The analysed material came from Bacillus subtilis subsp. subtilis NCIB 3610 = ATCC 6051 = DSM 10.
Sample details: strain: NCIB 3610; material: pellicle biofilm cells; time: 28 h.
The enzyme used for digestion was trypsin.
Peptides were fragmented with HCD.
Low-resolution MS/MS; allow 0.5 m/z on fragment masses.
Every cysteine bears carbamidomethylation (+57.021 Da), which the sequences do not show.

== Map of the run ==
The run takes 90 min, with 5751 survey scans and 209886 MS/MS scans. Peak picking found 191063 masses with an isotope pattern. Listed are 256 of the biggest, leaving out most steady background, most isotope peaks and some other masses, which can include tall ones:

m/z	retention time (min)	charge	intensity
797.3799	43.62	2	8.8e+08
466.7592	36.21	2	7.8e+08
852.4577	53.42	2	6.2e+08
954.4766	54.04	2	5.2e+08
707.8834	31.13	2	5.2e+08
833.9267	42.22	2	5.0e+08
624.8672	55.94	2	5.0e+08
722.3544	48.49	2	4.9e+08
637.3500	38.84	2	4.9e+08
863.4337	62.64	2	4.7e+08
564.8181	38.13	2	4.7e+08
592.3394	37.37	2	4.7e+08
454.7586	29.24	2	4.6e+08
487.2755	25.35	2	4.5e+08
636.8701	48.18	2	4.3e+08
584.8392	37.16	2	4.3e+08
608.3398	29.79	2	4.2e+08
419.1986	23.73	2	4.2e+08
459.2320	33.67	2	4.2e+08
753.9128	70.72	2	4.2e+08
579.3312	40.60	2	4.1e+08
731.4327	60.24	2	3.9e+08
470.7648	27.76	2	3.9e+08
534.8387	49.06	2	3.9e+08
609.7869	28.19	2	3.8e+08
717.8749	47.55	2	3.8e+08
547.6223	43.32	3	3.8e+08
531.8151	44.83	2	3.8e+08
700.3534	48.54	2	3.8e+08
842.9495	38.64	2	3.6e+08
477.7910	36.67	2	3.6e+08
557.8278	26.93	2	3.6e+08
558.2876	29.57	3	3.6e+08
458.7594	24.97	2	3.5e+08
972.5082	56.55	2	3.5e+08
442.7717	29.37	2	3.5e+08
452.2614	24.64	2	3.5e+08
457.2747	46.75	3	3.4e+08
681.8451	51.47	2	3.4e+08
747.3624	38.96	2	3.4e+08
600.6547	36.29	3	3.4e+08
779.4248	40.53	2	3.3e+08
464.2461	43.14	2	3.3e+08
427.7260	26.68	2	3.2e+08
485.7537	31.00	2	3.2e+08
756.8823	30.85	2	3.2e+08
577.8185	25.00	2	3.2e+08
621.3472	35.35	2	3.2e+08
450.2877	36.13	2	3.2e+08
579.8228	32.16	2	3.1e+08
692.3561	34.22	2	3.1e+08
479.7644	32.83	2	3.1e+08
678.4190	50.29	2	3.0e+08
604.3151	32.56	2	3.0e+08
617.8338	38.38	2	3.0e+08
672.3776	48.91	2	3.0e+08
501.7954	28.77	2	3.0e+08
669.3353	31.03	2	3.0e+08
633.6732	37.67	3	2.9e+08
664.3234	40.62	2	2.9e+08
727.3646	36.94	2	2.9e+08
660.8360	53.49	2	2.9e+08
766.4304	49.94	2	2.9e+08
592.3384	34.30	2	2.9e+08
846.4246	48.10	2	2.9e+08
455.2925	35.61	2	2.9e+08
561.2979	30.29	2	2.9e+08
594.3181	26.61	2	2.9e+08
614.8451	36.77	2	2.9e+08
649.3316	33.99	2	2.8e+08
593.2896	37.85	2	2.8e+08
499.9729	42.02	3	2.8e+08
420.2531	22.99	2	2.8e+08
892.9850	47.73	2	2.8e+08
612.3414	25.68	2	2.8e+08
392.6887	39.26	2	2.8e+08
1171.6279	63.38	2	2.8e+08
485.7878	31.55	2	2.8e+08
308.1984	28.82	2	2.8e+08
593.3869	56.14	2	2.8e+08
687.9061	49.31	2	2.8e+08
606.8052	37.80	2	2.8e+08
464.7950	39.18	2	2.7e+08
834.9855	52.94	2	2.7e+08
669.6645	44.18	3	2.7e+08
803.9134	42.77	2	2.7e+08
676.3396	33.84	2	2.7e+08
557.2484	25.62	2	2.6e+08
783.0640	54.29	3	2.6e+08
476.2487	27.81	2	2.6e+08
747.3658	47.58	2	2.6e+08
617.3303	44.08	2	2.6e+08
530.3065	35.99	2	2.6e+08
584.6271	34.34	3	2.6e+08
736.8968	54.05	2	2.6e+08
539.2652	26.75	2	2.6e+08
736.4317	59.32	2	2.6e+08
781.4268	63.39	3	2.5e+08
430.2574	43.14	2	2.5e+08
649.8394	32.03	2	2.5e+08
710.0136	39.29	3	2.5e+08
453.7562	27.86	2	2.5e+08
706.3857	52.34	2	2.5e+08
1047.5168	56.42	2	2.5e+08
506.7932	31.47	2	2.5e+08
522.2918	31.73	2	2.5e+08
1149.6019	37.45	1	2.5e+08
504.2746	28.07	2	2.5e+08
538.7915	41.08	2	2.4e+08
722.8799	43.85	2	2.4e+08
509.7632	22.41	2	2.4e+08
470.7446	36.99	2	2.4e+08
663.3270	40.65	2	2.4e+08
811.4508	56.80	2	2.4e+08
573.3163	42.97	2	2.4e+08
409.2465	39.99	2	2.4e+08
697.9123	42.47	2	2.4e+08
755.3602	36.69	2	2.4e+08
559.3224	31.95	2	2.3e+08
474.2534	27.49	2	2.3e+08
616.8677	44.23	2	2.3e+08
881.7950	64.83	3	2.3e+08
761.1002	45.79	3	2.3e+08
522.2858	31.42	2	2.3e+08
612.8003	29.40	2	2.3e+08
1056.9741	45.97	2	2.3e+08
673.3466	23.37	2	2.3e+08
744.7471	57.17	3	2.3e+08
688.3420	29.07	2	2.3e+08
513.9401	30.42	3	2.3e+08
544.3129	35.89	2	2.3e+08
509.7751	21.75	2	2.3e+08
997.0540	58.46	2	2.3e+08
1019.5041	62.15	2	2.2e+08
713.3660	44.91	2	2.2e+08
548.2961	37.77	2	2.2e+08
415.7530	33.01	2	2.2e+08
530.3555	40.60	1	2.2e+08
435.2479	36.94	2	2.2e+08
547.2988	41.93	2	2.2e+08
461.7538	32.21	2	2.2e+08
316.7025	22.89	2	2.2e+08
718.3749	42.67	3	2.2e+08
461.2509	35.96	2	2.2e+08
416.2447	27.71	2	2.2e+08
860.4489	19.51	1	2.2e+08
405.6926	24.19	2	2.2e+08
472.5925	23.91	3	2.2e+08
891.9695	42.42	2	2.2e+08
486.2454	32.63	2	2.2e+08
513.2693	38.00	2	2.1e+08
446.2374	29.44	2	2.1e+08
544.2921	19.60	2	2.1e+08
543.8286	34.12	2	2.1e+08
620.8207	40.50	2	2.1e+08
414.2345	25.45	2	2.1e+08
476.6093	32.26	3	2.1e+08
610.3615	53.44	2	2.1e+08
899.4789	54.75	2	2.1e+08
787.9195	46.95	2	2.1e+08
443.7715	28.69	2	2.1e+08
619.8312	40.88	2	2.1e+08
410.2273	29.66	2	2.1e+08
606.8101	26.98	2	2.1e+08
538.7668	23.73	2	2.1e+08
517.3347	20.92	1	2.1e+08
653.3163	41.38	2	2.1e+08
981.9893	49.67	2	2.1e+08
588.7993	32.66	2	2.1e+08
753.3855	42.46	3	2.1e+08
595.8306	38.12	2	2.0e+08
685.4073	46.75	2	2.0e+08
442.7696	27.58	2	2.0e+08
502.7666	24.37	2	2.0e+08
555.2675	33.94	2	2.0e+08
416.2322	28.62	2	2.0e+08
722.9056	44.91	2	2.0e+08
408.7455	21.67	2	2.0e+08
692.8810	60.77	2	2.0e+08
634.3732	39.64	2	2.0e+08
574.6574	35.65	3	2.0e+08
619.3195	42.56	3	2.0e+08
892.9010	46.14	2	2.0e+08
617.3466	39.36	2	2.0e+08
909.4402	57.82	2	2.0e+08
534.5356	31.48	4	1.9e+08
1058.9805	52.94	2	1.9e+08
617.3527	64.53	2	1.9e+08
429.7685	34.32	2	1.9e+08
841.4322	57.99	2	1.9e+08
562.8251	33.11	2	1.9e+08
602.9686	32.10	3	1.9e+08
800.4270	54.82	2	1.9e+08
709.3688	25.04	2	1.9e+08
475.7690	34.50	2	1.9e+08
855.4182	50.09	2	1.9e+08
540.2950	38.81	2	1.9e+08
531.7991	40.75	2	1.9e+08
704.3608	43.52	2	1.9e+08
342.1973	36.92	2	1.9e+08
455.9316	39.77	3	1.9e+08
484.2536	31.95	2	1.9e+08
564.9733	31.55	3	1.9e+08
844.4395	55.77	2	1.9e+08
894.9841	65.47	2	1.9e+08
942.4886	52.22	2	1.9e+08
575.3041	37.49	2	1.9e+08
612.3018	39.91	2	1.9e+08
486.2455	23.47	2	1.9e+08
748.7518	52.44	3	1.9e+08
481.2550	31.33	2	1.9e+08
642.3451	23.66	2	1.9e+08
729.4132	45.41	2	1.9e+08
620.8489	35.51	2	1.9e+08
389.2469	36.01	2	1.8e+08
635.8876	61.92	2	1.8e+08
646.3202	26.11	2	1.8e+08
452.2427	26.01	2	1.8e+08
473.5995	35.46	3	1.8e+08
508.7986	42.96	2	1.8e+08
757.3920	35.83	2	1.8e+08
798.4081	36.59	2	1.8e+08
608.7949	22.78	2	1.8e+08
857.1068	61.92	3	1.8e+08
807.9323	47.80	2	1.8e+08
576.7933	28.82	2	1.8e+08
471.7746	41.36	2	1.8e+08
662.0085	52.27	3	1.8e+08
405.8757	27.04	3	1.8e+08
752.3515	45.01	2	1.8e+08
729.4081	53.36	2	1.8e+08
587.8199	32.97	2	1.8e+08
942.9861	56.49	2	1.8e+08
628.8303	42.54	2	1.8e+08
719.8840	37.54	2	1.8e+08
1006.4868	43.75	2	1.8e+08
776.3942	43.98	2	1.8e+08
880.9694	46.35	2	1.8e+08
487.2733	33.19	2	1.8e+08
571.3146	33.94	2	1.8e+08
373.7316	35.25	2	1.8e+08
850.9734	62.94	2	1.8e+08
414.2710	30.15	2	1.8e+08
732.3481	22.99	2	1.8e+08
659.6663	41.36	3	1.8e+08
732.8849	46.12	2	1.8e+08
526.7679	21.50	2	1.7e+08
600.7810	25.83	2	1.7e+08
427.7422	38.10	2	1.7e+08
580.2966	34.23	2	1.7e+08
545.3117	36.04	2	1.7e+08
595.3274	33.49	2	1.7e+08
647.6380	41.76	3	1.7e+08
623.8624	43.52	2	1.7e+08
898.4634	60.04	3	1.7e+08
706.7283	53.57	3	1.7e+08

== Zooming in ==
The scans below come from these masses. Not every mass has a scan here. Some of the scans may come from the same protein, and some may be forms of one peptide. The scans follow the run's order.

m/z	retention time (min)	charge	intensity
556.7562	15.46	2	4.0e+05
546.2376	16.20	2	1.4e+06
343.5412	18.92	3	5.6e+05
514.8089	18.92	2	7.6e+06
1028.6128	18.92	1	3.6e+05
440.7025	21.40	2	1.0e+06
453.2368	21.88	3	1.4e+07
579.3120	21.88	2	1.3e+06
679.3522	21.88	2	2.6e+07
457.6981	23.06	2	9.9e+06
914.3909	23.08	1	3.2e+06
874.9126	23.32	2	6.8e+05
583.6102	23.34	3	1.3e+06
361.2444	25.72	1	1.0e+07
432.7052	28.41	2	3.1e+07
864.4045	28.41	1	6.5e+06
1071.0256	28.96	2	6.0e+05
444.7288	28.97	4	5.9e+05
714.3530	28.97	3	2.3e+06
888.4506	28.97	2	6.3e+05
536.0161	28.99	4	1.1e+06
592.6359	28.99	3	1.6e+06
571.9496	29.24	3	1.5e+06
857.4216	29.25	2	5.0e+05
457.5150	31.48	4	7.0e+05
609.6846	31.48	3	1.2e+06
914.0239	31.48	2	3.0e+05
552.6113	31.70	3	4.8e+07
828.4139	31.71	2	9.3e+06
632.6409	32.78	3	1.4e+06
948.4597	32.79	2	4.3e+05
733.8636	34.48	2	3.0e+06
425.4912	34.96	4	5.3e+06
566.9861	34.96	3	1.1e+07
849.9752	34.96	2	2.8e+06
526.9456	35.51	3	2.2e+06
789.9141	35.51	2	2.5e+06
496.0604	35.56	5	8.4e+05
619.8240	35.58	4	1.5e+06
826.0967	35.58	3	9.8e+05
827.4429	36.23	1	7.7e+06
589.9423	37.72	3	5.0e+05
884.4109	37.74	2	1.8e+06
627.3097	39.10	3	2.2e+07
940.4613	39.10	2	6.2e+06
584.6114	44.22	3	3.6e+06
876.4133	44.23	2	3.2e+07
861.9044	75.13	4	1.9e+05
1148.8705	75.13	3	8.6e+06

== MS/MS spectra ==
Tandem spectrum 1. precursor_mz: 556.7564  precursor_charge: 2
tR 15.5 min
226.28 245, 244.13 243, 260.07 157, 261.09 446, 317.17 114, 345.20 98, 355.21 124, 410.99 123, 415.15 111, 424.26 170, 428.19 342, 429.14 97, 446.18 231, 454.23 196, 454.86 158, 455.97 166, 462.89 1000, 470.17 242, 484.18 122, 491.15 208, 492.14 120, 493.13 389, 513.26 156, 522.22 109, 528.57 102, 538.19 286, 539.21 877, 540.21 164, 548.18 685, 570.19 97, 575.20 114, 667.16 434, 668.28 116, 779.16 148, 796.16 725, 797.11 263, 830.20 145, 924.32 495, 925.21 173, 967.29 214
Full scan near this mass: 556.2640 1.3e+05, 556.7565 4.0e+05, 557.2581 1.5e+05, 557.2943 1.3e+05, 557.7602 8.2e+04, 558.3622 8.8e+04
Likeliest peptide: GMKEENYNK
Assignment confidence: 99%
From: Dipeptide-binding protein DppE (dppE, P26906)
Peaks accounted for: 244.13 y2-NH3+, 261.09 y2+, 317.17 b3+, 345.20 b6++, 424.26 y3+, 428.19 b4-H2O+, 446.18 b4+, 462.89 y7++, 538.19 y4+, 548.18 prec-H2O++, 575.20 b5+, 667.16 y5+, 668.28 y5+ iso1, 796.16 y6+, 797.11 y6+ iso1, 924.32 y7+, 925.21 y7+ iso1

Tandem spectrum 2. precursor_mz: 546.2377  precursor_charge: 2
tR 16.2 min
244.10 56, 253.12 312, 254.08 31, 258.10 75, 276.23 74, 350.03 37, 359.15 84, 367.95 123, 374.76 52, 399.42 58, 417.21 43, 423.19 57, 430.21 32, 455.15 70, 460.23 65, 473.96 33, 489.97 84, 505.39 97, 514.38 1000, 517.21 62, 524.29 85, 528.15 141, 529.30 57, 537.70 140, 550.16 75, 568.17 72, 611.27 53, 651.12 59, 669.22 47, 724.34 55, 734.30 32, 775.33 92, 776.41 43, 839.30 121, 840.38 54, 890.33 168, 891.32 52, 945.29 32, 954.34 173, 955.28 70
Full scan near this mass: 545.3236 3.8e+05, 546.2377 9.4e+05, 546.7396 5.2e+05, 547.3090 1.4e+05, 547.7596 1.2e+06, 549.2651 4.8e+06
Likeliest peptide: HDDSITM[+15.9949]EK
Assignment confidence: 99%
From: Dipeptide-binding protein DppE (dppE, P26906)
Peaks accounted for: 253.12 b2+, 258.10 y2-H2O+, 276.23 y2+, 350.03 b3-H2O+, 367.95 b3+, 423.19 y3+, 455.15 b4+, 524.29 y4+, 550.16 b5-H2O+, 568.17 b5+, 651.12 b6-H2O+, 669.22 b6+, 724.34 y6+, 839.30 y7+, 840.38 y7+ iso1, 945.29 b8+, 954.34 y8+, 955.28 y8+ iso1

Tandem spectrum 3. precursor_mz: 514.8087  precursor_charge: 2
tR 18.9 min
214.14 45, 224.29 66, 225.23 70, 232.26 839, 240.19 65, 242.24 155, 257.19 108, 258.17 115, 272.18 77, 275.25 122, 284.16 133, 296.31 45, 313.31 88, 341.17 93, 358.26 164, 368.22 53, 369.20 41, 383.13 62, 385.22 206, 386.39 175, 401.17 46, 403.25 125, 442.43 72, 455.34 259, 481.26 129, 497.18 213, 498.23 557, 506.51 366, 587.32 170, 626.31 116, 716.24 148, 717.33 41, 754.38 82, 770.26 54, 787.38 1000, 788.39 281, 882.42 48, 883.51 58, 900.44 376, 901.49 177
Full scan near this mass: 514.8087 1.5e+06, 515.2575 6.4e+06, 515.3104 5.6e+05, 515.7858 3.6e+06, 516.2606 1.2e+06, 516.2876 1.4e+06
Likeliest peptide: KIAEAIQQK
Assignment confidence: 99%
From: Dipeptide-binding protein DppE (dppE, P26906)
Peaks accounted for: 214.14 a2+, 224.29 b2-H2O+, 225.23 b2-NH3+, 242.24 b2+, 257.19 y2-H2O+ or b5++, 258.17 y2-NH3+, 275.25 y2+, 313.31 b3+, 385.22 y3-H2O+, 403.25 y3+, 587.32 y5+, 626.31 b6+, 716.24 y6+, 717.33 y6+ iso1, 754.38 b7+, 787.38 y7+, 788.39 y7+ iso1, 883.51 y8-NH3+, 900.44 y8+, 901.49 y8+ iso1

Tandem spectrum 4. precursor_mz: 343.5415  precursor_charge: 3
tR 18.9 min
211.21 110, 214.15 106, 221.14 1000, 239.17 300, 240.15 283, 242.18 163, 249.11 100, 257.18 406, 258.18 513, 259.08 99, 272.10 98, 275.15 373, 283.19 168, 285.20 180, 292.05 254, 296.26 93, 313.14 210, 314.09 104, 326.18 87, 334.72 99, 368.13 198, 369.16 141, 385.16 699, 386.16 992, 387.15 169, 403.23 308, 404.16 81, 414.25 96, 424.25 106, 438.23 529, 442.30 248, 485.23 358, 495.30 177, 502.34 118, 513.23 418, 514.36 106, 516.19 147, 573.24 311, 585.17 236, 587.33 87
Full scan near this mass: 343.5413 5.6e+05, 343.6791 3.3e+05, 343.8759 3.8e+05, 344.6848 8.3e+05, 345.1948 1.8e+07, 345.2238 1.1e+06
The same neutral mass as scan 3, at another charge and at about the same time. The peaks in common include scan 3's b2+, b3+, y2+, y3+ and y5+.
Likeliest peptide: KIAEAIQQK
Assignment confidence: 99%
From: Dipeptide-binding protein DppE (dppE, P26906)
Peaks accounted for: 214.15 a2+, 242.18 b2+, 257.18 b5++ or y2-H2O+, 275.15 y2+, 313.14 b3+, 403.23 y3+, 404.16 y3+ iso1, 513.23 b5+, 514.36 b5+ iso1, 516.19 y4+, 587.33 y5+

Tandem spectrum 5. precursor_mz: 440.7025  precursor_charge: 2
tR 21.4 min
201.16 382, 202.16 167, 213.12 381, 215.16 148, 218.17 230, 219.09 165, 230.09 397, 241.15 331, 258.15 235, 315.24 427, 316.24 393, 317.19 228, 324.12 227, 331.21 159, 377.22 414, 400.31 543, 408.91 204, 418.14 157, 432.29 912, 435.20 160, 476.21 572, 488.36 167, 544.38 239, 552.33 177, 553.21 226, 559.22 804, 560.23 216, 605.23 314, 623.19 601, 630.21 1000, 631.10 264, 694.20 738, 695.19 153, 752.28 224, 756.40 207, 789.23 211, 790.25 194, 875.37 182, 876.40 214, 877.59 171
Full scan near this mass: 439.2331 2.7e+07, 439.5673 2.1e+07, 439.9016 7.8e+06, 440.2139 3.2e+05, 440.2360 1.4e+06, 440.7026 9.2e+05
Likeliest peptide: WAM[+15.9949]VSDR
Assignment confidence: 98%
From: Dipeptide-binding protein DppE (dppE, P26906)
Peaks accounted for: 230.09 a2+, 258.15 b2+, 377.22 y3+ or a3+, 476.21 y4+, 623.19 y5+, 694.20 y6+, 695.19 y6+ iso1

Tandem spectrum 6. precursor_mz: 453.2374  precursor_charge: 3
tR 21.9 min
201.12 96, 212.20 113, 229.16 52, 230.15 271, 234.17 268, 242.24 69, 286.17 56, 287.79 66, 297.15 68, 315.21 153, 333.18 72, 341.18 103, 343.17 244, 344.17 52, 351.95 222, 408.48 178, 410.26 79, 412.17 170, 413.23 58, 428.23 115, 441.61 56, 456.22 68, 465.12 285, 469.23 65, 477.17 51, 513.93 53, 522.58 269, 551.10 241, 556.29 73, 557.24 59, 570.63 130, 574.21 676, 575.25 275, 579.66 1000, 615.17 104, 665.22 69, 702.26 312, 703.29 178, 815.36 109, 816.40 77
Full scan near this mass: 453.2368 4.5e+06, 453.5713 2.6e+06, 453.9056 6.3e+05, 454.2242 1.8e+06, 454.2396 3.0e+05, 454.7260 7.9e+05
Likeliest peptide: EAGGDLIKPNESK
Assignment confidence: 99%
From: Dipeptide-binding protein DppE (dppE, P26906)
Peaks accounted for: 201.12 b2+, 230.15 a3+, 234.17 y2+, 287.79 y5++, 297.15 b4-H2O+, 315.21 b4+, 351.95 y6++, 408.48 y7++, 412.17 b5-H2O+, 413.23 b5-H2O+ iso1, 465.12 y8++, 477.17 y4+, 522.58 y9++, 551.10 y10++, 556.29 y5-H2O+, 574.21 y5+, 575.25 y5+ iso1, 579.66 y11++, 615.17 y12++, 702.26 y6+, 703.29 y6+ iso1, 815.36 y7+

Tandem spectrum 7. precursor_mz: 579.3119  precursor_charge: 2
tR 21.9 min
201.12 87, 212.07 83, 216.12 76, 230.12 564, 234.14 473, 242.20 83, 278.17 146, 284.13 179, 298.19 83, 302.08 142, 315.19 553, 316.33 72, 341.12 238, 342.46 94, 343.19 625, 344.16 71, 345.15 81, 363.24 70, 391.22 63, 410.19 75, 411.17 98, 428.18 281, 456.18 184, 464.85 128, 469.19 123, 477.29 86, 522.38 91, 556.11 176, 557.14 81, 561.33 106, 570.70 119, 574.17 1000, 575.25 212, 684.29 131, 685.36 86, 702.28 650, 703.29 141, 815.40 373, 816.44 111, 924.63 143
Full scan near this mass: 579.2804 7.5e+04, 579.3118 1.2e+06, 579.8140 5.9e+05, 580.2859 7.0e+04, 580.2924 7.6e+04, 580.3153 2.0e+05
Compared with scan 6, this peptide measures about 200.08 Da lighter. The two peak together, so the shorter may have broken off the longer in the ion source. Recurring here: scan 6's y2+, y4+, y5+, y6+, y7+, y8++ and y9++.
Likeliest peptide: GGDLIKPNESK
Assignment confidence: 99%
From: Dipeptide-binding protein DppE (dppE, P26906)
Peaks accounted for: 212.07 b3-H2O+, 216.12 y2-H2O+, 230.12 b3+, 234.14 y2+, 315.19 a4+, 343.19 b4+, 345.15 y3-H2O+, 363.24 y3+, 456.18 b5+, 464.85 y8++, 477.29 y4+, 522.38 y9++, 574.17 y5+, 575.25 y5+ iso1, 684.29 y6-H2O+, 702.28 y6+, 703.29 y6+ iso1, 815.40 y7+, 816.44 y7+ iso1, 924.63 b9+

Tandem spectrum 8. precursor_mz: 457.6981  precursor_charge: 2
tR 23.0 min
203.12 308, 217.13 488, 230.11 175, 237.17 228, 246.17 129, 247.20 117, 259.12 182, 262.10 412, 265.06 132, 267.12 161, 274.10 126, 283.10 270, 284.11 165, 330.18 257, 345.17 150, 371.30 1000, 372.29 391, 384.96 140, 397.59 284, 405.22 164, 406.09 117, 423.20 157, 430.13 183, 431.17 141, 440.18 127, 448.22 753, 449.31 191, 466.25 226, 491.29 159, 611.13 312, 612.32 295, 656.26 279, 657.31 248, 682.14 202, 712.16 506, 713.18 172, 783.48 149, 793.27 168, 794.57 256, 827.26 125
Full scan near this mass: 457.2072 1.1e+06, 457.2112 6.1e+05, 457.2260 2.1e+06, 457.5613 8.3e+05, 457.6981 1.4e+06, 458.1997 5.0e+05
Likeliest peptide: SDTYWDK
Assignment confidence: 99%
From: Dipeptide-binding protein DppE (dppE, P26906)
Peaks accounted for: 203.12 b2+, 262.10 y2+, 430.13 y3-H2O+, 448.22 y3+, 449.31 y3+ iso1, 611.13 y4+, 712.16 y5+, 713.18 y5+ iso1, 827.26 y6+

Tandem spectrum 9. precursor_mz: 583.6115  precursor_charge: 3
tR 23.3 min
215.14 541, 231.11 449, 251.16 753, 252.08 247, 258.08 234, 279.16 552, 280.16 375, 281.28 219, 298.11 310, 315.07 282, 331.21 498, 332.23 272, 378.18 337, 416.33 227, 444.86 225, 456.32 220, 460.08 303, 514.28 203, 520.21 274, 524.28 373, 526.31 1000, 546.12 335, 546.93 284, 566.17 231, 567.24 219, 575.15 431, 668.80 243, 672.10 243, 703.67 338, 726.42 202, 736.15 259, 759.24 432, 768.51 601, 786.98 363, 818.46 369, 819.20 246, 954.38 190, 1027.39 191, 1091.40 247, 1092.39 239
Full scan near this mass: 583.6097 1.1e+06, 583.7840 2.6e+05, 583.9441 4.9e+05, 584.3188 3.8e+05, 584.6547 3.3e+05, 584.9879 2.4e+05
Likeliest peptide: LTEWKHDDSITM[+15.9949]EK
Assignment confidence: 90%
From: Dipeptide-binding protein DppE (dppE, P26906)
Peaks accounted for: 215.14 b2+, 258.08 y2-H2O+, 524.28 y4+, 546.12 y9++ or y13+++, 703.67 y11++, 818.46 y13++, 954.38 y8+, 1091.40 y9+

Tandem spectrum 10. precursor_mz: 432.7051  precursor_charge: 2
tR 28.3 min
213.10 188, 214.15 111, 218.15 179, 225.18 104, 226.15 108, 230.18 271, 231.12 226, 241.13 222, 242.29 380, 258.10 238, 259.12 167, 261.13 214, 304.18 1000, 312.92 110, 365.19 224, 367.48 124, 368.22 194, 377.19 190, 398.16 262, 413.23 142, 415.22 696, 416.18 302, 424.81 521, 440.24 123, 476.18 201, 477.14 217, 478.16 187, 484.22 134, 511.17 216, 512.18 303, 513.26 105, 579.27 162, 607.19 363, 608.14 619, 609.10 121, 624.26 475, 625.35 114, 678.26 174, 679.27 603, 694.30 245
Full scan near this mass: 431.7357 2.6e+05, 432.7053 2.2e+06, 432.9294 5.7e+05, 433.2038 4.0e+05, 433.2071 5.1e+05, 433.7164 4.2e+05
Against scan 5, the neutral mass is about 15.99 Da lighter. Shared peaks include scan 5's b2+ and y4+. Shifted by that mass: scan 5's y5+ to 607.19, y6+ to 678.26.
Likeliest peptide: WAMVSDR
Assignment confidence: 95%
From: Dipeptide-binding protein DppE (dppE, P26906)
Peaks accounted for: 230.18 a2+, 258.10 b2+, 304.18 y5++, 377.19 y3+, 476.18 y4+, 607.19 y5+, 678.26 y6+

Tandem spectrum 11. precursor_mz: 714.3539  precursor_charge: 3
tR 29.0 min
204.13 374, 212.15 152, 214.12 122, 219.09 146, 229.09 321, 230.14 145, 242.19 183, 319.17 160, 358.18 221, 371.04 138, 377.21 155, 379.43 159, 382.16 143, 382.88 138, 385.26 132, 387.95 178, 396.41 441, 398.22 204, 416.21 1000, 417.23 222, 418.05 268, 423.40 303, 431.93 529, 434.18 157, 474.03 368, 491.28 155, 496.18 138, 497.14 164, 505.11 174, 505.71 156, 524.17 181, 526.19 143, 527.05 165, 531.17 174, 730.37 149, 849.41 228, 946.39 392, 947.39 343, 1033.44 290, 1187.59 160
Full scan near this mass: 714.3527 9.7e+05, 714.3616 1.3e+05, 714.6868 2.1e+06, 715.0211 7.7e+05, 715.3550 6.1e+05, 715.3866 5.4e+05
Likeliest peptide: NNEKPAHAFVSPGFTQPDGK
Assignment confidence: 99%
From: Dipeptide-binding protein DppE (dppE, P26906)
Peaks accounted for: 204.13 y2+, 212.15 b2-NH3+, 229.09 b2+, 319.17 y3+, 358.18 b3+, 396.41 b7++, 398.22 y4-H2O+, 416.21 y4+, 417.23 y4+ iso1, 431.93 b8++ or b12+++, 474.03 y9++, 505.71 b9++, 526.19 y5-H2O+, 849.41 y8+, 946.39 y9+, 1033.44 y10+

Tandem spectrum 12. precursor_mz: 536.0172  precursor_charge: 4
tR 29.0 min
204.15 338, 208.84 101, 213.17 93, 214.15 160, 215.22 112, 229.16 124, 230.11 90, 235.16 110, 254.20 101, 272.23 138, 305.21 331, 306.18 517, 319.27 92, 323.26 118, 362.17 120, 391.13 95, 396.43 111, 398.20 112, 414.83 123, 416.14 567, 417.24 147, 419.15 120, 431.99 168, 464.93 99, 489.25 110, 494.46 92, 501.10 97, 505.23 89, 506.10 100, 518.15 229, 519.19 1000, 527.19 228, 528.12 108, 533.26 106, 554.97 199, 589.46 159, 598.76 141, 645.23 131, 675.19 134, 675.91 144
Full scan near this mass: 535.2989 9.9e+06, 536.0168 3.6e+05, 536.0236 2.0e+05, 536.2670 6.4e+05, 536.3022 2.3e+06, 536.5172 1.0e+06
Same neutral mass as scan 11, at another charge and at about the same time. Recurring here: that scan's b2+, b9++, y2+, y3+ and y4+.
Likeliest peptide: NNEKPAHAFVSPGFTQPDGK
Assignment confidence: 99%
From: Dipeptide-binding protein DppE (dppE, P26906)
Peaks accounted for: 204.15 y2+, 229.16 b2+, 319.27 y3+, 398.20 y4-H2O+, 416.14 y4+, 417.24 y4+ iso1, 505.23 b9++, 554.97 b10++, 645.23 y6+

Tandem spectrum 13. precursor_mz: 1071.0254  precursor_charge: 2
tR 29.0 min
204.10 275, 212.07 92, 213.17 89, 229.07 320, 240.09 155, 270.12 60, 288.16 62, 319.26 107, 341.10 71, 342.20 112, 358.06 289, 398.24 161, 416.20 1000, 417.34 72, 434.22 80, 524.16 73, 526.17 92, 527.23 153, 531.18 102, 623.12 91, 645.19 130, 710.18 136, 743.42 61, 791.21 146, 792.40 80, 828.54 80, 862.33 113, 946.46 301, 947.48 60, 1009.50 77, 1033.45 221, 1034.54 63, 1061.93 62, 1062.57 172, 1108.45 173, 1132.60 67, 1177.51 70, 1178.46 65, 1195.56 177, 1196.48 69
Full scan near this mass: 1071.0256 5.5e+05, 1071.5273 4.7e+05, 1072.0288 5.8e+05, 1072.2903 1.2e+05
The same neutral mass as scan 12, at another charge and at about the same time. Recurring here: that scan's b2+, y2+, y3+, y4+ and y6+.
Likeliest peptide: NNEKPAHAFVSPGFTQPDGK
Assignment confidence: 99%
From: Dipeptide-binding protein DppE (dppE, P26906)
Peaks accounted for: 204.10 y2+, 212.07 b2-NH3+, 229.07 b2+, 319.26 y3+, 341.10 b3-NH3+, 358.06 b3+, 398.24 y4-H2O+, 416.20 y4+, 417.34 y4+ iso1, 526.17 y5-H2O+, 527.23 y5-NH3+, 645.19 y6+, 791.21 b7+, 792.40 y7+, 828.54 y16++, 862.33 b8+, 946.46 y9+, 947.48 y9+ iso1, 1009.50 b9+, 1033.45 y10+, 1034.54 y10+ iso1, 1061.93 prec-H2O++, 1108.45 b10+, 1132.60 y11+, 1177.51 b11-H2O+, 1195.56 b11+, 1196.48 b11+ iso1

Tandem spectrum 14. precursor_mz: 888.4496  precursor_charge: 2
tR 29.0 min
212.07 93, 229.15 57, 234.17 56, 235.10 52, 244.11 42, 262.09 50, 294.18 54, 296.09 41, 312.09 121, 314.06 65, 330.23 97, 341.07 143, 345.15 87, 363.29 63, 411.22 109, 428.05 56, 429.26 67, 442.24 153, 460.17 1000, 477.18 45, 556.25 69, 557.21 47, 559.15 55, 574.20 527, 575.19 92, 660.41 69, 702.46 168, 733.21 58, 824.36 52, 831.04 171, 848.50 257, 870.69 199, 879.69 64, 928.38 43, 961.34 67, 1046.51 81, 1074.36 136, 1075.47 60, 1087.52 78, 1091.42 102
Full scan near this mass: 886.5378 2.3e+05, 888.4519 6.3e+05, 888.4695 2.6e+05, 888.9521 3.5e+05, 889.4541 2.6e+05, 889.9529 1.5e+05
Compared with scan 6, the neutral mass is about 418.19 Da heavier. The peaks in common include that scan's y2+, y4+, y5+ and y6+. Moved by the same mass: scan 6's b4+ to 733.21 (b7+ here).
Likeliest peptide: DFREAGGDLIKPNESK
Assignment confidence: 99%
From: Dipeptide-binding protein DppE (dppE, P26906)
Peaks accounted for: 234.17 y2+, 345.15 y3-H2O+, 363.29 y3+, 460.17 y4-NH3+, 477.18 y4+, 556.25 y5-H2O+, 574.20 y5+, 575.19 y5+ iso1, 702.46 y6+, 733.21 b7+, 831.04 y15++, 848.50 b8+, 879.69 prec-H2O++, 928.38 y8+, 961.34 b9+, 1046.51 a10+, 1074.36 b10+, 1075.47 b10+ iso1

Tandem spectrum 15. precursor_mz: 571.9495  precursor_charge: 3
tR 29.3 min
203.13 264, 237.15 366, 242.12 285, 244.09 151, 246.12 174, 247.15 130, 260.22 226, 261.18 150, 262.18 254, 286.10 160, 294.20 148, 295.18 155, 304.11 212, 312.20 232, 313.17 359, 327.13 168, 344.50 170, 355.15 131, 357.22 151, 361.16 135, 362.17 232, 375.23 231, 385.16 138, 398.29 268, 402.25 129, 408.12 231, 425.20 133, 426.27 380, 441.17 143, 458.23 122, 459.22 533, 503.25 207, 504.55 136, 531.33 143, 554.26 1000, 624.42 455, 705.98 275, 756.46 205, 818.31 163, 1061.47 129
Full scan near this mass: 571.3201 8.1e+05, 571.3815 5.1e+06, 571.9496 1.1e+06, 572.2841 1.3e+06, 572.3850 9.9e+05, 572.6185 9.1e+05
Likeliest peptide: SDTYWDKDTVKLDK
Assignment confidence: 99%
From: Dipeptide-binding protein DppE (dppE, P26906)
Peaks accounted for: 203.13 b2+, 244.09 y2-H2O+, 262.18 y2+, 286.10 b3-H2O+, 304.11 b3+, 357.22 y3-H2O+, 375.23 y3+, 503.25 y4+, 531.33 y9++, 624.42 y10++, 705.98 y11++, 756.46 y12++, 818.31 y7+, 1061.47 y9+

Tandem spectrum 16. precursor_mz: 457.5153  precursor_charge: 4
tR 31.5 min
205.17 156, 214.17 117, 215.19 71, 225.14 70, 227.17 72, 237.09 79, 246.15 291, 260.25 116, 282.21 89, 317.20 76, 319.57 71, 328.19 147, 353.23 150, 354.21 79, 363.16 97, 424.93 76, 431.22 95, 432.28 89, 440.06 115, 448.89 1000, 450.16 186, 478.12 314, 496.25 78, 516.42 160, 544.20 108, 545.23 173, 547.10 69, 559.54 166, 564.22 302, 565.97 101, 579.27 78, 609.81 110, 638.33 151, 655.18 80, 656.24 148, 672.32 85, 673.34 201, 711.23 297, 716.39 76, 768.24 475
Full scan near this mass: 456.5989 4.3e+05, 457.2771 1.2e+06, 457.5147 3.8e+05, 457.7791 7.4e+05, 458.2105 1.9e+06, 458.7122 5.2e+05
Likeliest peptide: LPAITLTYSTKPEHKK
Assignment confidence: 90%
From: Dipeptide-binding protein DppE (dppE, P26906)
Peaks accounted for: 282.21 b3+, 478.12 y8++, 496.25 b5+, 559.54 y9++, 609.81 y10++, 638.33 y5+, 768.24 b14-H2O++

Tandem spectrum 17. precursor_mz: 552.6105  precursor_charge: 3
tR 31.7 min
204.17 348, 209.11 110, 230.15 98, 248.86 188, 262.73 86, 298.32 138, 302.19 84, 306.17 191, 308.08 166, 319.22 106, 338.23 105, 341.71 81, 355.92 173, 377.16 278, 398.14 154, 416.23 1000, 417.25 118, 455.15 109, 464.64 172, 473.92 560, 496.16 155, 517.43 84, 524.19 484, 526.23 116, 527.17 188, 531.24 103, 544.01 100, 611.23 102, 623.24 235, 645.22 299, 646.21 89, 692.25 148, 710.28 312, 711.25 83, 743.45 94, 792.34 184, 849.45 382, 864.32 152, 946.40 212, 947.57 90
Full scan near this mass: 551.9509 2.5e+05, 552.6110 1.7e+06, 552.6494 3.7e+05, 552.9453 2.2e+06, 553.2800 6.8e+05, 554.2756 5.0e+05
Against scan 13, this peptide measures about 485.23 Da lighter. Shared peaks include that scan's y2+, y3+, y4+, y6+, y7+ and y9+. Moved by the same mass: scan 13's b7+ to 306.17 (b3+ here), b8+ to 377.16 (b4+ here), b9+ to 524.19 (b5+ here), b10+ to 623.24 (b6+ here), b11+ to 710.28 (b7+ here).
Likeliest peptide: PAHAFVSPGFTQPDGK
Assignment confidence: 99%
From: Dipeptide-binding protein DppE (dppE, P26906)
Peaks accounted for: 204.17 y2+, 262.73 b5++, 306.17 b3+, 319.22 y3+, 355.92 b7++, 377.16 b4+, 398.14 y4-H2O+, 416.23 y4+, 417.25 y4+ iso1, 473.92 y9++, 496.16 a5+, 517.43 y10++, 524.19 b5+, 526.23 y5-H2O+, 527.17 y5-NH3+, 623.24 b6+, 645.22 y6+, 646.21 y6+ iso1, 692.25 b7-H2O+, 710.28 b7+, 711.25 b7+ iso1, 792.34 y7+, 849.45 y8+, 864.32 b9+, 946.40 y9+, 947.57 y9+ iso1

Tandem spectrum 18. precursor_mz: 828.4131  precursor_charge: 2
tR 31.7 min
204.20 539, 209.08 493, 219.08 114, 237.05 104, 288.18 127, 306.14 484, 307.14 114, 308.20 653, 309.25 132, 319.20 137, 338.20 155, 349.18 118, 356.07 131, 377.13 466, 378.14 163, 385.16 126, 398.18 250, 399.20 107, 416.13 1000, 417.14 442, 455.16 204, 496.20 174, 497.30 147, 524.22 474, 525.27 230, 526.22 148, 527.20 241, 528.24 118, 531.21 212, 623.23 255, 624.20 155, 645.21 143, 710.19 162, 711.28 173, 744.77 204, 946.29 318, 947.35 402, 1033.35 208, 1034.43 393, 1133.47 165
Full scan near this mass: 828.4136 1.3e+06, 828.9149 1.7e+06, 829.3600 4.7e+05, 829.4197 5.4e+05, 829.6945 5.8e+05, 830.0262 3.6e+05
The same neutral mass as scan 17, at another charge and at about the same time. Recurring here: that scan's b5+, b6+, b7+, y2+, y3+, y4+, y6+ and y9+.
Likeliest peptide: PAHAFVSPGFTQPDGK
Assignment confidence: 99%
From: Dipeptide-binding protein DppE (dppE, P26906)
Peaks accounted for: 204.20 y2+, 288.18 b3-H2O+, 306.14 b3+, 319.20 y3+, 349.18 a4+, 377.13 b4+, 378.14 b4+ iso1, 398.18 y4-H2O+, 416.13 y4+, 496.20 a5+, 524.22 b5+, 527.20 y5-NH3+, 623.23 b6+, 645.21 y6+, 710.19 b7+, 946.29 y9+, 1033.35 y10+

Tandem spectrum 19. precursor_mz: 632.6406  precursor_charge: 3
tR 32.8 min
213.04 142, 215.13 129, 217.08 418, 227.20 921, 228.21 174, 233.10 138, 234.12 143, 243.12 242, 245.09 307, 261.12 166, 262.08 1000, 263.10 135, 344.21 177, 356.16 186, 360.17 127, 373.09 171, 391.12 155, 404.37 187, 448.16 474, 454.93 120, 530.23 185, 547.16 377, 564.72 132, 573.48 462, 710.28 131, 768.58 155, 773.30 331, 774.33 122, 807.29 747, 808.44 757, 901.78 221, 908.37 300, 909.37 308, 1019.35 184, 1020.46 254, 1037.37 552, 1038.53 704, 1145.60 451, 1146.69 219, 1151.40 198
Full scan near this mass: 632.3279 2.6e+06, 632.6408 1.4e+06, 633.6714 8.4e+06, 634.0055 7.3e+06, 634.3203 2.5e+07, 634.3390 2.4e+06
Likeliest peptide: FNVNM[+15.9949]EPFQNENIRK
Assignment confidence: 90%
From: Dipeptide-binding protein DppE (dppE, P26906)
Peaks accounted for: 234.12 a2+, 245.09 b2-NH3+, 262.08 b2+, 344.21 b3-NH3+ or y8-H2O+++, 530.23 y4+, 573.48 y9++, 768.58 y12++, 773.30 y6+, 774.33 y6+ iso1, 1145.60 y9+, 1146.69 y9+ iso1

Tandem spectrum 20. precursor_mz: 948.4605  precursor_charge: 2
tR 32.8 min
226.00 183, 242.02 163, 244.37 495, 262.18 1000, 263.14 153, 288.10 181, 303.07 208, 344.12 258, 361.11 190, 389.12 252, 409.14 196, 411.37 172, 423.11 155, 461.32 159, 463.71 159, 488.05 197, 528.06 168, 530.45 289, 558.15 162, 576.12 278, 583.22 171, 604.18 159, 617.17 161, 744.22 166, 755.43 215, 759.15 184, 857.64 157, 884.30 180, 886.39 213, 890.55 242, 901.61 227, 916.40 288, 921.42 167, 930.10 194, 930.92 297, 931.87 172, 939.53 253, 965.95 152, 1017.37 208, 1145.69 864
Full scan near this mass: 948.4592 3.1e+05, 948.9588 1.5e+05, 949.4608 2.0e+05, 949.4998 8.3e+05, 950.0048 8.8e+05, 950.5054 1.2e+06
Same neutral mass as scan 19, in a different charge state and at about the same time. The peaks in common include scan 19's b2+, y4+ and y9+.
Likeliest peptide: FNVNM[+15.9949]EPFQNENIRK
Assignment confidence: 90%
From: Dipeptide-binding protein DppE (dppE, P26906)
Peaks accounted for: 244.37 b2-H2O+, 262.18 b2+, 303.07 y2+, 344.12 b3-NH3+, 361.11 b3+, 530.45 y4+, 604.18 b5-H2O+, 755.43 y6-H2O+, 901.61 y7+, 939.53 prec-H2O++, 1145.69 y9+

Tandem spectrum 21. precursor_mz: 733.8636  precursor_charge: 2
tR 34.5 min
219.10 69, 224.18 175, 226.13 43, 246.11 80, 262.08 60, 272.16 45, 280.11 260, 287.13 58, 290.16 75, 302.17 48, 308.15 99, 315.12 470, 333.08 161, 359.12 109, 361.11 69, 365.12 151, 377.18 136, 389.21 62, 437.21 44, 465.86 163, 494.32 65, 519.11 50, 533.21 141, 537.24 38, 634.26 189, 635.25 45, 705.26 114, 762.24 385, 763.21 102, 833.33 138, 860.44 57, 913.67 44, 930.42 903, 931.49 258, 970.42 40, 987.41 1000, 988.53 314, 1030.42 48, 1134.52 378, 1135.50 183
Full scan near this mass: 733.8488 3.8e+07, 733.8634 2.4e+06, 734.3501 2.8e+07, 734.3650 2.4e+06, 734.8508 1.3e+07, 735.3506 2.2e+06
Likeliest peptide: AFAM[+15.9949]AVDQEEIVK
Assignment confidence: 85%
Next best: AFAM[+15.9949]VADQEEIVK (prob. 5%)
From: Dipeptide-binding protein DppE (dppE, P26906)
Peaks accounted for (top candidate): 219.10 b2+, 246.11 y2+, 262.08 a3+, 272.16 b3-H2O+, 290.16 b3+, 359.12 y3+, 437.21 b4+, 833.33 b8-NH3+, 860.44 y7+, 1030.42 y9+

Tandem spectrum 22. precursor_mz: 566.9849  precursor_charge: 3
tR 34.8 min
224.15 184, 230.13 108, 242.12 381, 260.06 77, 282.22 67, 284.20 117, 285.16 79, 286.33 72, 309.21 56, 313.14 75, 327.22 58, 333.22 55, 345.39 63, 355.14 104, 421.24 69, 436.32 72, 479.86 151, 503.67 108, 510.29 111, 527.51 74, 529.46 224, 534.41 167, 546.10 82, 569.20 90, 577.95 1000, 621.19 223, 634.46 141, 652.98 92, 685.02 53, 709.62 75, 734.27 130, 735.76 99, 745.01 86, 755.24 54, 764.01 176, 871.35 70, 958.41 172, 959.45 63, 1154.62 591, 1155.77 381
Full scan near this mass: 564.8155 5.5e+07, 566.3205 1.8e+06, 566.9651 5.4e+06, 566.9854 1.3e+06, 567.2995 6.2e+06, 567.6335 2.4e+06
Against scan 16, the neutral mass is about 128.10 Da lighter. Shared peaks include scan 16's b3+. Moved by the same mass, divided by the ion's charge: scan 16's y5+ to 510.29 (y4+ here), y10++ to 546.10 (y9++ here).
Likeliest peptide: LPAITLTYSTKPEHK
Assignment confidence: 90%
From: Dipeptide-binding protein DppE (dppE, P26906)
Peaks accounted for: 282.22 b3+, 284.20 y2+, 510.29 y4+, 529.46 y14+++, 546.10 y9++, 621.19 y5-NH3+, 652.98 y11++, 709.62 y12++, 745.01 y13++

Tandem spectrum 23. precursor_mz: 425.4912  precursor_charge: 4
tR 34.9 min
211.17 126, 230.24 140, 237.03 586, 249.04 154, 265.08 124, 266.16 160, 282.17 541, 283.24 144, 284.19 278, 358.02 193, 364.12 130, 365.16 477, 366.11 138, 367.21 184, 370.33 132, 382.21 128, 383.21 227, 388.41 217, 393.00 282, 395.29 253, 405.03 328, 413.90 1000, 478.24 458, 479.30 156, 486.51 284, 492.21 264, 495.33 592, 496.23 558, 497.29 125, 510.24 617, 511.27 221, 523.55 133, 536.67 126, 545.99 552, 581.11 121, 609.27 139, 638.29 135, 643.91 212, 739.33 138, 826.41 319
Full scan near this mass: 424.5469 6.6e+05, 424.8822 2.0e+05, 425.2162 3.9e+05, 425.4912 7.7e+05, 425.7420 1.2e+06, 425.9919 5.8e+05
Same neutral mass as scan 22, at another charge and at about the same time. Shared peaks include that scan's b3+, y2+, y4+ and y9++.
Likeliest peptide: LPAITLTYSTKPEHK
Assignment confidence: 99%
From: Dipeptide-binding protein DppE (dppE, P26906)
Peaks accounted for: 211.17 b2+, 266.16 y2-H2O+, 282.17 b3+, 284.19 y2+, 367.21 a4+, 370.33 y6++, 395.29 b4+, 413.90 y7++, 492.21 y4-H2O+, 495.33 y8++, 510.24 y4+, 511.27 y4+ iso1, 545.99 y9++, 609.27 b6+, 638.29 y5+, 643.91 b12++ or y11-H2O++, 739.33 y6+, 826.41 y7+

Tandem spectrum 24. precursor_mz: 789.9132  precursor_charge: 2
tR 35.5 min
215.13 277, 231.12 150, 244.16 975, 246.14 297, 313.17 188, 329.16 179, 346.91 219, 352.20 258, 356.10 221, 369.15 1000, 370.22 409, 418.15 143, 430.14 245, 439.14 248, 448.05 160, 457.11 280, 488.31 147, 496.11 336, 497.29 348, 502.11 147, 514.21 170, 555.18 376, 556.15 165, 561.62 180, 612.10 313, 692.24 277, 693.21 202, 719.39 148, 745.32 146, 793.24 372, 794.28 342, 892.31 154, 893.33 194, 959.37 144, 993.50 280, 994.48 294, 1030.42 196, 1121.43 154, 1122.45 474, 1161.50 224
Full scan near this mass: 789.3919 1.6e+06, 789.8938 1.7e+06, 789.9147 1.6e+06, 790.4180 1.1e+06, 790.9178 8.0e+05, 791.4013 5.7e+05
Likeliest peptide: KAFAMAVDQEEIVK
Assignment confidence: 90%
From: Dipeptide-binding protein DppE (dppE, P26906)
Peaks accounted for: 246.14 y2+, 329.16 b3-H2O+, 346.91 b3+, 418.15 b4+, 488.31 y4+, 719.39 b7+, 745.32 y6+, 959.37 y8+, 1030.42 y9+, 1161.50 y10+

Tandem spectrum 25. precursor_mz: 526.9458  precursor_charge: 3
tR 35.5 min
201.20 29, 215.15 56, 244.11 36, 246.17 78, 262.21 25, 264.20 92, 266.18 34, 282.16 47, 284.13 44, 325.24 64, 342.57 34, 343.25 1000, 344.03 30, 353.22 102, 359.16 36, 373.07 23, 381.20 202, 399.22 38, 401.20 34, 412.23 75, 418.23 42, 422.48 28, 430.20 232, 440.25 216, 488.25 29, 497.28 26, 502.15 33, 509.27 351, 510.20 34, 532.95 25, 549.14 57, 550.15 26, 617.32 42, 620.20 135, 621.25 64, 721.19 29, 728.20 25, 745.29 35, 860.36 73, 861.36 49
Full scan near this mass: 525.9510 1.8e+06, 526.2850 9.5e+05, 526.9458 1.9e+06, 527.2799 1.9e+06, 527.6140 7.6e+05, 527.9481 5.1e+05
The same neutral mass as scan 24, at another charge and at about the same time. Shared peaks include that scan's b4+, y2+, y4+ and y6+.
Likeliest peptide: KAFAMAVDQEEIVK
Assignment confidence: 99%
From: Dipeptide-binding protein DppE (dppE, P26906)
Peaks accounted for: 246.17 y2+, 359.16 y3+, 401.20 b4-NH3+, 418.23 b4+, 488.25 y4+, 549.14 b5+, 550.15 b5+ iso1, 617.32 y5+, 620.20 b6+, 621.25 b6+ iso1, 745.29 y6+, 860.36 y7+, 861.36 y7+ iso1

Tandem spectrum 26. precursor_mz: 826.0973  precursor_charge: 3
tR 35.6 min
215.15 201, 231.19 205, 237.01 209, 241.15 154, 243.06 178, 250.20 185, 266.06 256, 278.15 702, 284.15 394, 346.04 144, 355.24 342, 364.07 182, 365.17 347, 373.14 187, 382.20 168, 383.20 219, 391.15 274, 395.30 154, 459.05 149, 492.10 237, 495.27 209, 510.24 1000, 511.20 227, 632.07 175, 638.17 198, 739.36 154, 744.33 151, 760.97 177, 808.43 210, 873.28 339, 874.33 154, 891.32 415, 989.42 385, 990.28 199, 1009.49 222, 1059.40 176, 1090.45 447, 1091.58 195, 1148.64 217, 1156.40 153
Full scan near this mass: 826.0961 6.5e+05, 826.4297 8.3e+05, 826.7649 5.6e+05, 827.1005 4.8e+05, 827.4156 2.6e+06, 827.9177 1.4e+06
Against scan 23, this peptide measures about 777.33 Da heavier. Recurring here: that scan's y2+, y4+, y5+ and y6+. Moved by the same mass: scan 23's b3+ to 1059.40 (b9+ here).
Likeliest peptide: EENYNKLPAITLTYSTKPEHK
Assignment confidence: 90%
From: Dipeptide-binding protein DppE (dppE, P26906)
Peaks accounted for: 266.06 y2-H2O+, 284.15 y2+, 373.14 b3+, 492.10 y4-H2O+, 510.24 y4+, 511.20 y4+ iso1, 632.07 b5-H2O+, 638.17 y5+, 739.36 y6+, 744.33 b13++, 808.43 y7-H2O+, 873.28 b7-H2O+, 891.32 b7+, 989.42 y8+, 990.28 y8+ iso1, 1059.40 b9+, 1090.45 y9+, 1091.58 y9+ iso1

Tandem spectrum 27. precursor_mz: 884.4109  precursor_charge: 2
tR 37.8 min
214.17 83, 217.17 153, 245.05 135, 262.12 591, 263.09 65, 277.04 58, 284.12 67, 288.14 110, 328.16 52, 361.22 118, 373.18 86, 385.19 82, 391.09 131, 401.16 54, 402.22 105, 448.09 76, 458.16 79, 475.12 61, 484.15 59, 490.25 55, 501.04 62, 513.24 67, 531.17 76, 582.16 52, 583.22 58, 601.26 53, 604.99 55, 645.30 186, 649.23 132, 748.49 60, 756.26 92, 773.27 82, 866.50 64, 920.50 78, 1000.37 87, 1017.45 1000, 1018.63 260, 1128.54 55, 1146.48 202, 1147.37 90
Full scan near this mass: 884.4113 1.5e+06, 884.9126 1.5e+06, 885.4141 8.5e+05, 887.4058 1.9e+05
Compared with scan 19, this peptide measures about 128.09 Da lighter. Shared peaks include that scan's b2+. Moved by the same mass: scan 19's y4+ to 402.22 (y3+ here), y6+ to 645.30 (y5+ here), y9+ to 1017.45 (y8+ here).
Likeliest peptide: FNVNM[+15.9949]EPFQNENIR
Assignment confidence: 99%
From: Dipeptide-binding protein DppE (dppE, P26906)
Peaks accounted for: 245.05 b2-NH3+, 262.12 b2+, 288.14 y2+, 361.22 b3+, 385.19 y3-NH3+, 402.22 y3+, 458.16 b4-NH3+, 475.12 b4+, 513.24 y4-H2O+, 531.17 y4+, 645.30 y5+, 756.26 y6-NH3+, 773.27 y6+, 920.50 y7+, 1000.37 y8-NH3+, 1017.45 y8+, 1018.63 y8+ iso1, 1128.54 y9-H2O+, 1146.48 y9+, 1147.37 y9+ iso1

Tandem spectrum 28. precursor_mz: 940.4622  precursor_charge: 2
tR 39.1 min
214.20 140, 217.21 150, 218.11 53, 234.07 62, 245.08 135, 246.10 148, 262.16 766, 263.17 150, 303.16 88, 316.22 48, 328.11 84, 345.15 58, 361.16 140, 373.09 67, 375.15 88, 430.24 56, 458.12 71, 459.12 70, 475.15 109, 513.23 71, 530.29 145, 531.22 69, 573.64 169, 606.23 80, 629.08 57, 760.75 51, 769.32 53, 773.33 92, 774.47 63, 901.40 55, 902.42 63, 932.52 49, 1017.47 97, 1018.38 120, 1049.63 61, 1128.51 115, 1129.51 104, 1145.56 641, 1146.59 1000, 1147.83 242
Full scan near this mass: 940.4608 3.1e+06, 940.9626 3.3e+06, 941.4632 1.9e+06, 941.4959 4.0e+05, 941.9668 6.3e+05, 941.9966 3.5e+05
Relative to scan 19, the neutral mass is about 15.99 Da lighter. Recurring here: scan 19's b2+, y4+, y6+, y9+ and y9++.
Likeliest peptide: FNVNMEPFQNENIRK
Assignment confidence: 99%
From: Dipeptide-binding protein DppE (dppE, P26906)
Peaks accounted for: 234.07 a2+, 245.08 b2-NH3+, 262.16 b2+, 303.16 y2+, 361.16 b3+, 458.12 b4-NH3+, 475.15 b4+, 513.23 y4-NH3+, 530.29 y4+, 531.22 y4+ iso1, 573.64 y9++, 606.23 b5+, 773.33 y6+, 901.40 y7+, 1128.51 y9-NH3+, 1129.51 y9-NH3+ iso1, 1145.56 y9+

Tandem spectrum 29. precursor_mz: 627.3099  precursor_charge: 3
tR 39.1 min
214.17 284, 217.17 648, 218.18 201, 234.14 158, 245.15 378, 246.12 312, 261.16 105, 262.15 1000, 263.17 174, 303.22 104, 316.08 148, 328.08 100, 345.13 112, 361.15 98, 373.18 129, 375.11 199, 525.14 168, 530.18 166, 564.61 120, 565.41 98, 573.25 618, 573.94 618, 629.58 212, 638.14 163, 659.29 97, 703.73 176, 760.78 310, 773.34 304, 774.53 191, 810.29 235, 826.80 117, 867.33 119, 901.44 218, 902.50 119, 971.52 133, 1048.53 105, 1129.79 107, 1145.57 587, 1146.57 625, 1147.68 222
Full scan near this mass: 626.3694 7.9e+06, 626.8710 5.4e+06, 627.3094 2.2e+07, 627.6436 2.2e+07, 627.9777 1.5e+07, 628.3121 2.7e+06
The same neutral mass as scan 28, at another charge and at about the same time. The peaks in common include scan 28's b2+, b3+, y2+, y4+, y6+, y7+, y9+ and y9++.
Likeliest peptide: FNVNMEPFQNENIRK
Assignment confidence: 99%
From: Dipeptide-binding protein DppE (dppE, P26906)
Peaks accounted for: 234.14 a2+, 245.15 b2-NH3+, 262.15 b2+, 303.22 y2+, 361.15 b3+, 525.14 y8++, 530.18 y4+, 573.25 y9++, 638.14 y10++, 659.29 y5+, 703.73 y11++, 760.78 y12++, 773.34 y6+, 774.53 y6+ iso1, 810.29 y13++, 867.33 b14++ or y14++, 901.44 y7+, 902.50 y7+ iso1, 1048.53 y8+, 1145.57 y9+

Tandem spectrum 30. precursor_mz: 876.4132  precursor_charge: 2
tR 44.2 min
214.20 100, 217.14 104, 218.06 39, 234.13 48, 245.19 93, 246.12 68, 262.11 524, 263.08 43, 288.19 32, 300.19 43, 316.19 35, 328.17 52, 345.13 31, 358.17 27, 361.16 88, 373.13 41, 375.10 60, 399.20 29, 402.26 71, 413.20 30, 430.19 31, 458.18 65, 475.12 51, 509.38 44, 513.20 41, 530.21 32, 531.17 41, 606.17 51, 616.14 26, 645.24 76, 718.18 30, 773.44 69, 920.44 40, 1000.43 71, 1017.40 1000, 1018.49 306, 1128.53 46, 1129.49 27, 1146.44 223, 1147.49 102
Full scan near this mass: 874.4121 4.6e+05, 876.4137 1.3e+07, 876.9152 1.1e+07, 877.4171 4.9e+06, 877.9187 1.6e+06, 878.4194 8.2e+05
Compared with scan 27, the neutral mass is about 16.00 Da lighter. Shared peaks include that scan's y2+, y3+, y4+, y5+, y6+, y7+, y8+ and y9+.
Likeliest peptide: FNVNMEPFQNENIR
Assignment confidence: 99%
From: Dipeptide-binding protein DppE (dppE, P26906)
Peaks accounted for: 234.13 a2+, 245.19 b2-NH3+, 262.11 b2+, 288.19 y2+, 361.16 b3+, 402.26 y3+, 458.18 b4-NH3+, 475.12 b4+, 509.38 y8++, 513.20 y4-H2O+, 531.17 y4+, 606.17 b5+, 645.24 y5+, 718.18 b6-NH3+, 773.44 y6+, 920.44 y7+, 1000.43 y8-NH3+, 1017.40 y8+, 1018.49 y8+ iso1, 1128.53 y9-H2O+, 1146.44 y9+, 1147.49 y9+ iso1

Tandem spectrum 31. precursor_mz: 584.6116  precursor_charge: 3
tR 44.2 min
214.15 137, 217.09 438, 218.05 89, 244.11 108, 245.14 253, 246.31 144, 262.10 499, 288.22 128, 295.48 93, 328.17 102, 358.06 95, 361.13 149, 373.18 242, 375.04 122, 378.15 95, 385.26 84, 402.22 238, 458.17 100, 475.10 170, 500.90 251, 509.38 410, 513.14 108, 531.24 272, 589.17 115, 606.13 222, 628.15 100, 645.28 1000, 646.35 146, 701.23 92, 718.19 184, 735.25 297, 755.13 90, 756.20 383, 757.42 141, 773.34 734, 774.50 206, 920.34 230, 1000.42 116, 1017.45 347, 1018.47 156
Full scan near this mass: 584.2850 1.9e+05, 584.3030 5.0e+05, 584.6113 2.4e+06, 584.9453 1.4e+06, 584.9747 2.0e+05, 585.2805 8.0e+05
Same neutral mass as scan 30, in a different charge state and at about the same time. The peaks in common include scan 30's y2+, y3+, y4+, y5+, y6+, y7+, y8+ and y8++.
Likeliest peptide: FNVNMEPFQNENIR
Assignment confidence: 99%
From: Dipeptide-binding protein DppE (dppE, P26906)
Peaks accounted for: 244.11 b2-H2O+, 245.14 b2-NH3+, 262.10 b2+, 288.22 y2+, 361.13 b3+, 402.22 y3+, 458.17 b4-NH3+, 475.10 b4+, 509.38 y8++, 531.24 y4+, 589.17 b5-NH3+, 606.13 b5+, 645.28 y5+, 646.35 y5+ iso1, 718.19 b6-NH3+, 735.25 b6+, 773.34 y6+, 774.50 y6+ iso1, 920.34 y7+, 1000.42 y8-NH3+, 1017.45 y8+, 1018.47 y8+ iso1

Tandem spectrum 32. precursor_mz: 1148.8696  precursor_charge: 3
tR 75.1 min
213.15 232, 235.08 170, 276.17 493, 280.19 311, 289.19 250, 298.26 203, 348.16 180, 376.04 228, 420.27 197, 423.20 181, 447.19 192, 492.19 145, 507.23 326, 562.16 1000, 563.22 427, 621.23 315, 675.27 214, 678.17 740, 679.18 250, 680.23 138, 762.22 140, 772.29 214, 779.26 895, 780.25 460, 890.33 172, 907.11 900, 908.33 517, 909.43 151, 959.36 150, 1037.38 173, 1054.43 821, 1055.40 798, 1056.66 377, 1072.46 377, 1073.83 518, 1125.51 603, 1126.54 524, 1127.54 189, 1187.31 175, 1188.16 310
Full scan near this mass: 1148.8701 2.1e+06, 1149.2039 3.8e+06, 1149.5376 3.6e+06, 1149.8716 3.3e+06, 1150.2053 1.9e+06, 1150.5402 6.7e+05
Likeliest peptide: FQFSQSSFLPDYADPISFLEAFQTGNSMNR
Assignment confidence: 90%
From: Dipeptide-binding protein DppE (dppE, P26906)
Peaks accounted for: 276.17 b2+, 289.19 y2+, 420.27 y3+, 423.20 b3+, 492.19 b4-H2O+, 507.23 y4+, 621.23 y5+, 678.17 y6+, 679.18 y6+ iso1, 762.22 y7-NH3+, 779.26 y7+, 780.25 y7+ iso1, 890.33 y8-NH3+, 959.36 b8+, 1037.38 y9-NH3+, 1054.43 y9+, 1072.46 b9+, 1125.51 y10+, 1126.54 y10+ iso1, 1187.31 y21++ or b21-H2O++

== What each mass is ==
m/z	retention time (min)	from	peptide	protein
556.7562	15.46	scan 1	GMKEENYNK	dppE
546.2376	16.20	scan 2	HDDSITM[+15.9949]EK	dppE
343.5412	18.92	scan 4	KIAEAIQQK	dppE
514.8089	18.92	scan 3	KIAEAIQQK	dppE
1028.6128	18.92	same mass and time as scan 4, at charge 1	KIAEAIQQK	dppE
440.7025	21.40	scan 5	WAM[+15.9949]VSDR	dppE
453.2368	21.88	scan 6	EAGGDLIKPNESK	dppE
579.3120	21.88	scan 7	GGDLIKPNESK	dppE
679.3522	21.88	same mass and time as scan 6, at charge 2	EAGGDLIKPNESK	dppE
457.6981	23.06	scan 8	SDTYWDK	dppE
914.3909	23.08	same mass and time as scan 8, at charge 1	SDTYWDK	dppE
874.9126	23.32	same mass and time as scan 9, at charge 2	LTEWKHDDSITM[+15.9949]EK	dppE
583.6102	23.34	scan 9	LTEWKHDDSITM[+15.9949]EK	dppE
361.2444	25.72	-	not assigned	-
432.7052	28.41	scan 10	WAMVSDR	dppE
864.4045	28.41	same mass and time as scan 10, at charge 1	WAMVSDR	dppE
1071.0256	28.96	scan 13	NNEKPAHAFVSPGFTQPDGK	dppE
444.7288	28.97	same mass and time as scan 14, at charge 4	DFREAGGDLIKPNESK	dppE
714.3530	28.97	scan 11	NNEKPAHAFVSPGFTQPDGK	dppE
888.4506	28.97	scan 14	DFREAGGDLIKPNESK	dppE
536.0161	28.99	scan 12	NNEKPAHAFVSPGFTQPDGK	dppE
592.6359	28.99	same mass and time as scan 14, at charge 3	DFREAGGDLIKPNESK	dppE
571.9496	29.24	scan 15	SDTYWDKDTVKLDK	dppE
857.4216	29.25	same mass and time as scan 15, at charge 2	SDTYWDKDTVKLDK	dppE
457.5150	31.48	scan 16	LPAITLTYSTKPEHKK	dppE
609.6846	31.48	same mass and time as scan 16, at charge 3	LPAITLTYSTKPEHKK	dppE
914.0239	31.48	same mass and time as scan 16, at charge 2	LPAITLTYSTKPEHKK	dppE
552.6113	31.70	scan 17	PAHAFVSPGFTQPDGK	dppE
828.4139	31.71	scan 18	PAHAFVSPGFTQPDGK	dppE
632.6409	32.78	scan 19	FNVNM[+15.9949]EPFQNENIRK	dppE
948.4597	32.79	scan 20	FNVNM[+15.9949]EPFQNENIRK	dppE
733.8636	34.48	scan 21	AFAM[+15.9949]AVDQEEIVK	dppE
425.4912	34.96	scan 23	LPAITLTYSTKPEHK	dppE
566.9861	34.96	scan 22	LPAITLTYSTKPEHK	dppE
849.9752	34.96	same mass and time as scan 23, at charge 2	LPAITLTYSTKPEHK	dppE
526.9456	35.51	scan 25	KAFAMAVDQEEIVK	dppE
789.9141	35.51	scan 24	KAFAMAVDQEEIVK	dppE
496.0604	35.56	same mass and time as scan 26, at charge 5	EENYNKLPAITLTYSTKPEHK	dppE
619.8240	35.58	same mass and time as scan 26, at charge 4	EENYNKLPAITLTYSTKPEHK	dppE
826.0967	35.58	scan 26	EENYNKLPAITLTYSTKPEHK	dppE
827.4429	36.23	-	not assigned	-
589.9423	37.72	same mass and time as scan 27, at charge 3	FNVNM[+15.9949]EPFQNENIR	dppE
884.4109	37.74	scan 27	FNVNM[+15.9949]EPFQNENIR	dppE
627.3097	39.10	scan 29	FNVNMEPFQNENIRK	dppE
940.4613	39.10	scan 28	FNVNMEPFQNENIRK	dppE
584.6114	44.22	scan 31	FNVNMEPFQNENIR	dppE
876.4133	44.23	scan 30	FNVNMEPFQNENIR	dppE
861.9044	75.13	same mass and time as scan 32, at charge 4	FQFSQSSFLPDYADPISFLEAFQTGNSMNR	dppE
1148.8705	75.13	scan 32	FQFSQSSFLPDYADPISFLEAFQTGNSMNR	dppE

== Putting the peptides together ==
- Scans 1, 2, 3, 4, 5, 6, 7, 8, 9, 10, 11, 12, 13, 14, 15, 16, 17, 18, 19, 20, 21, 22, 23, 24, 25, 26, 27, 28, 29, 30, 31 and 32: 20 peptides of Dipeptide-binding protein DppE (dppE, P26906). These scans cover residues 223-250, 253-259, 303-330, 335-370, 378-410 and 438-467 of its 543 residues.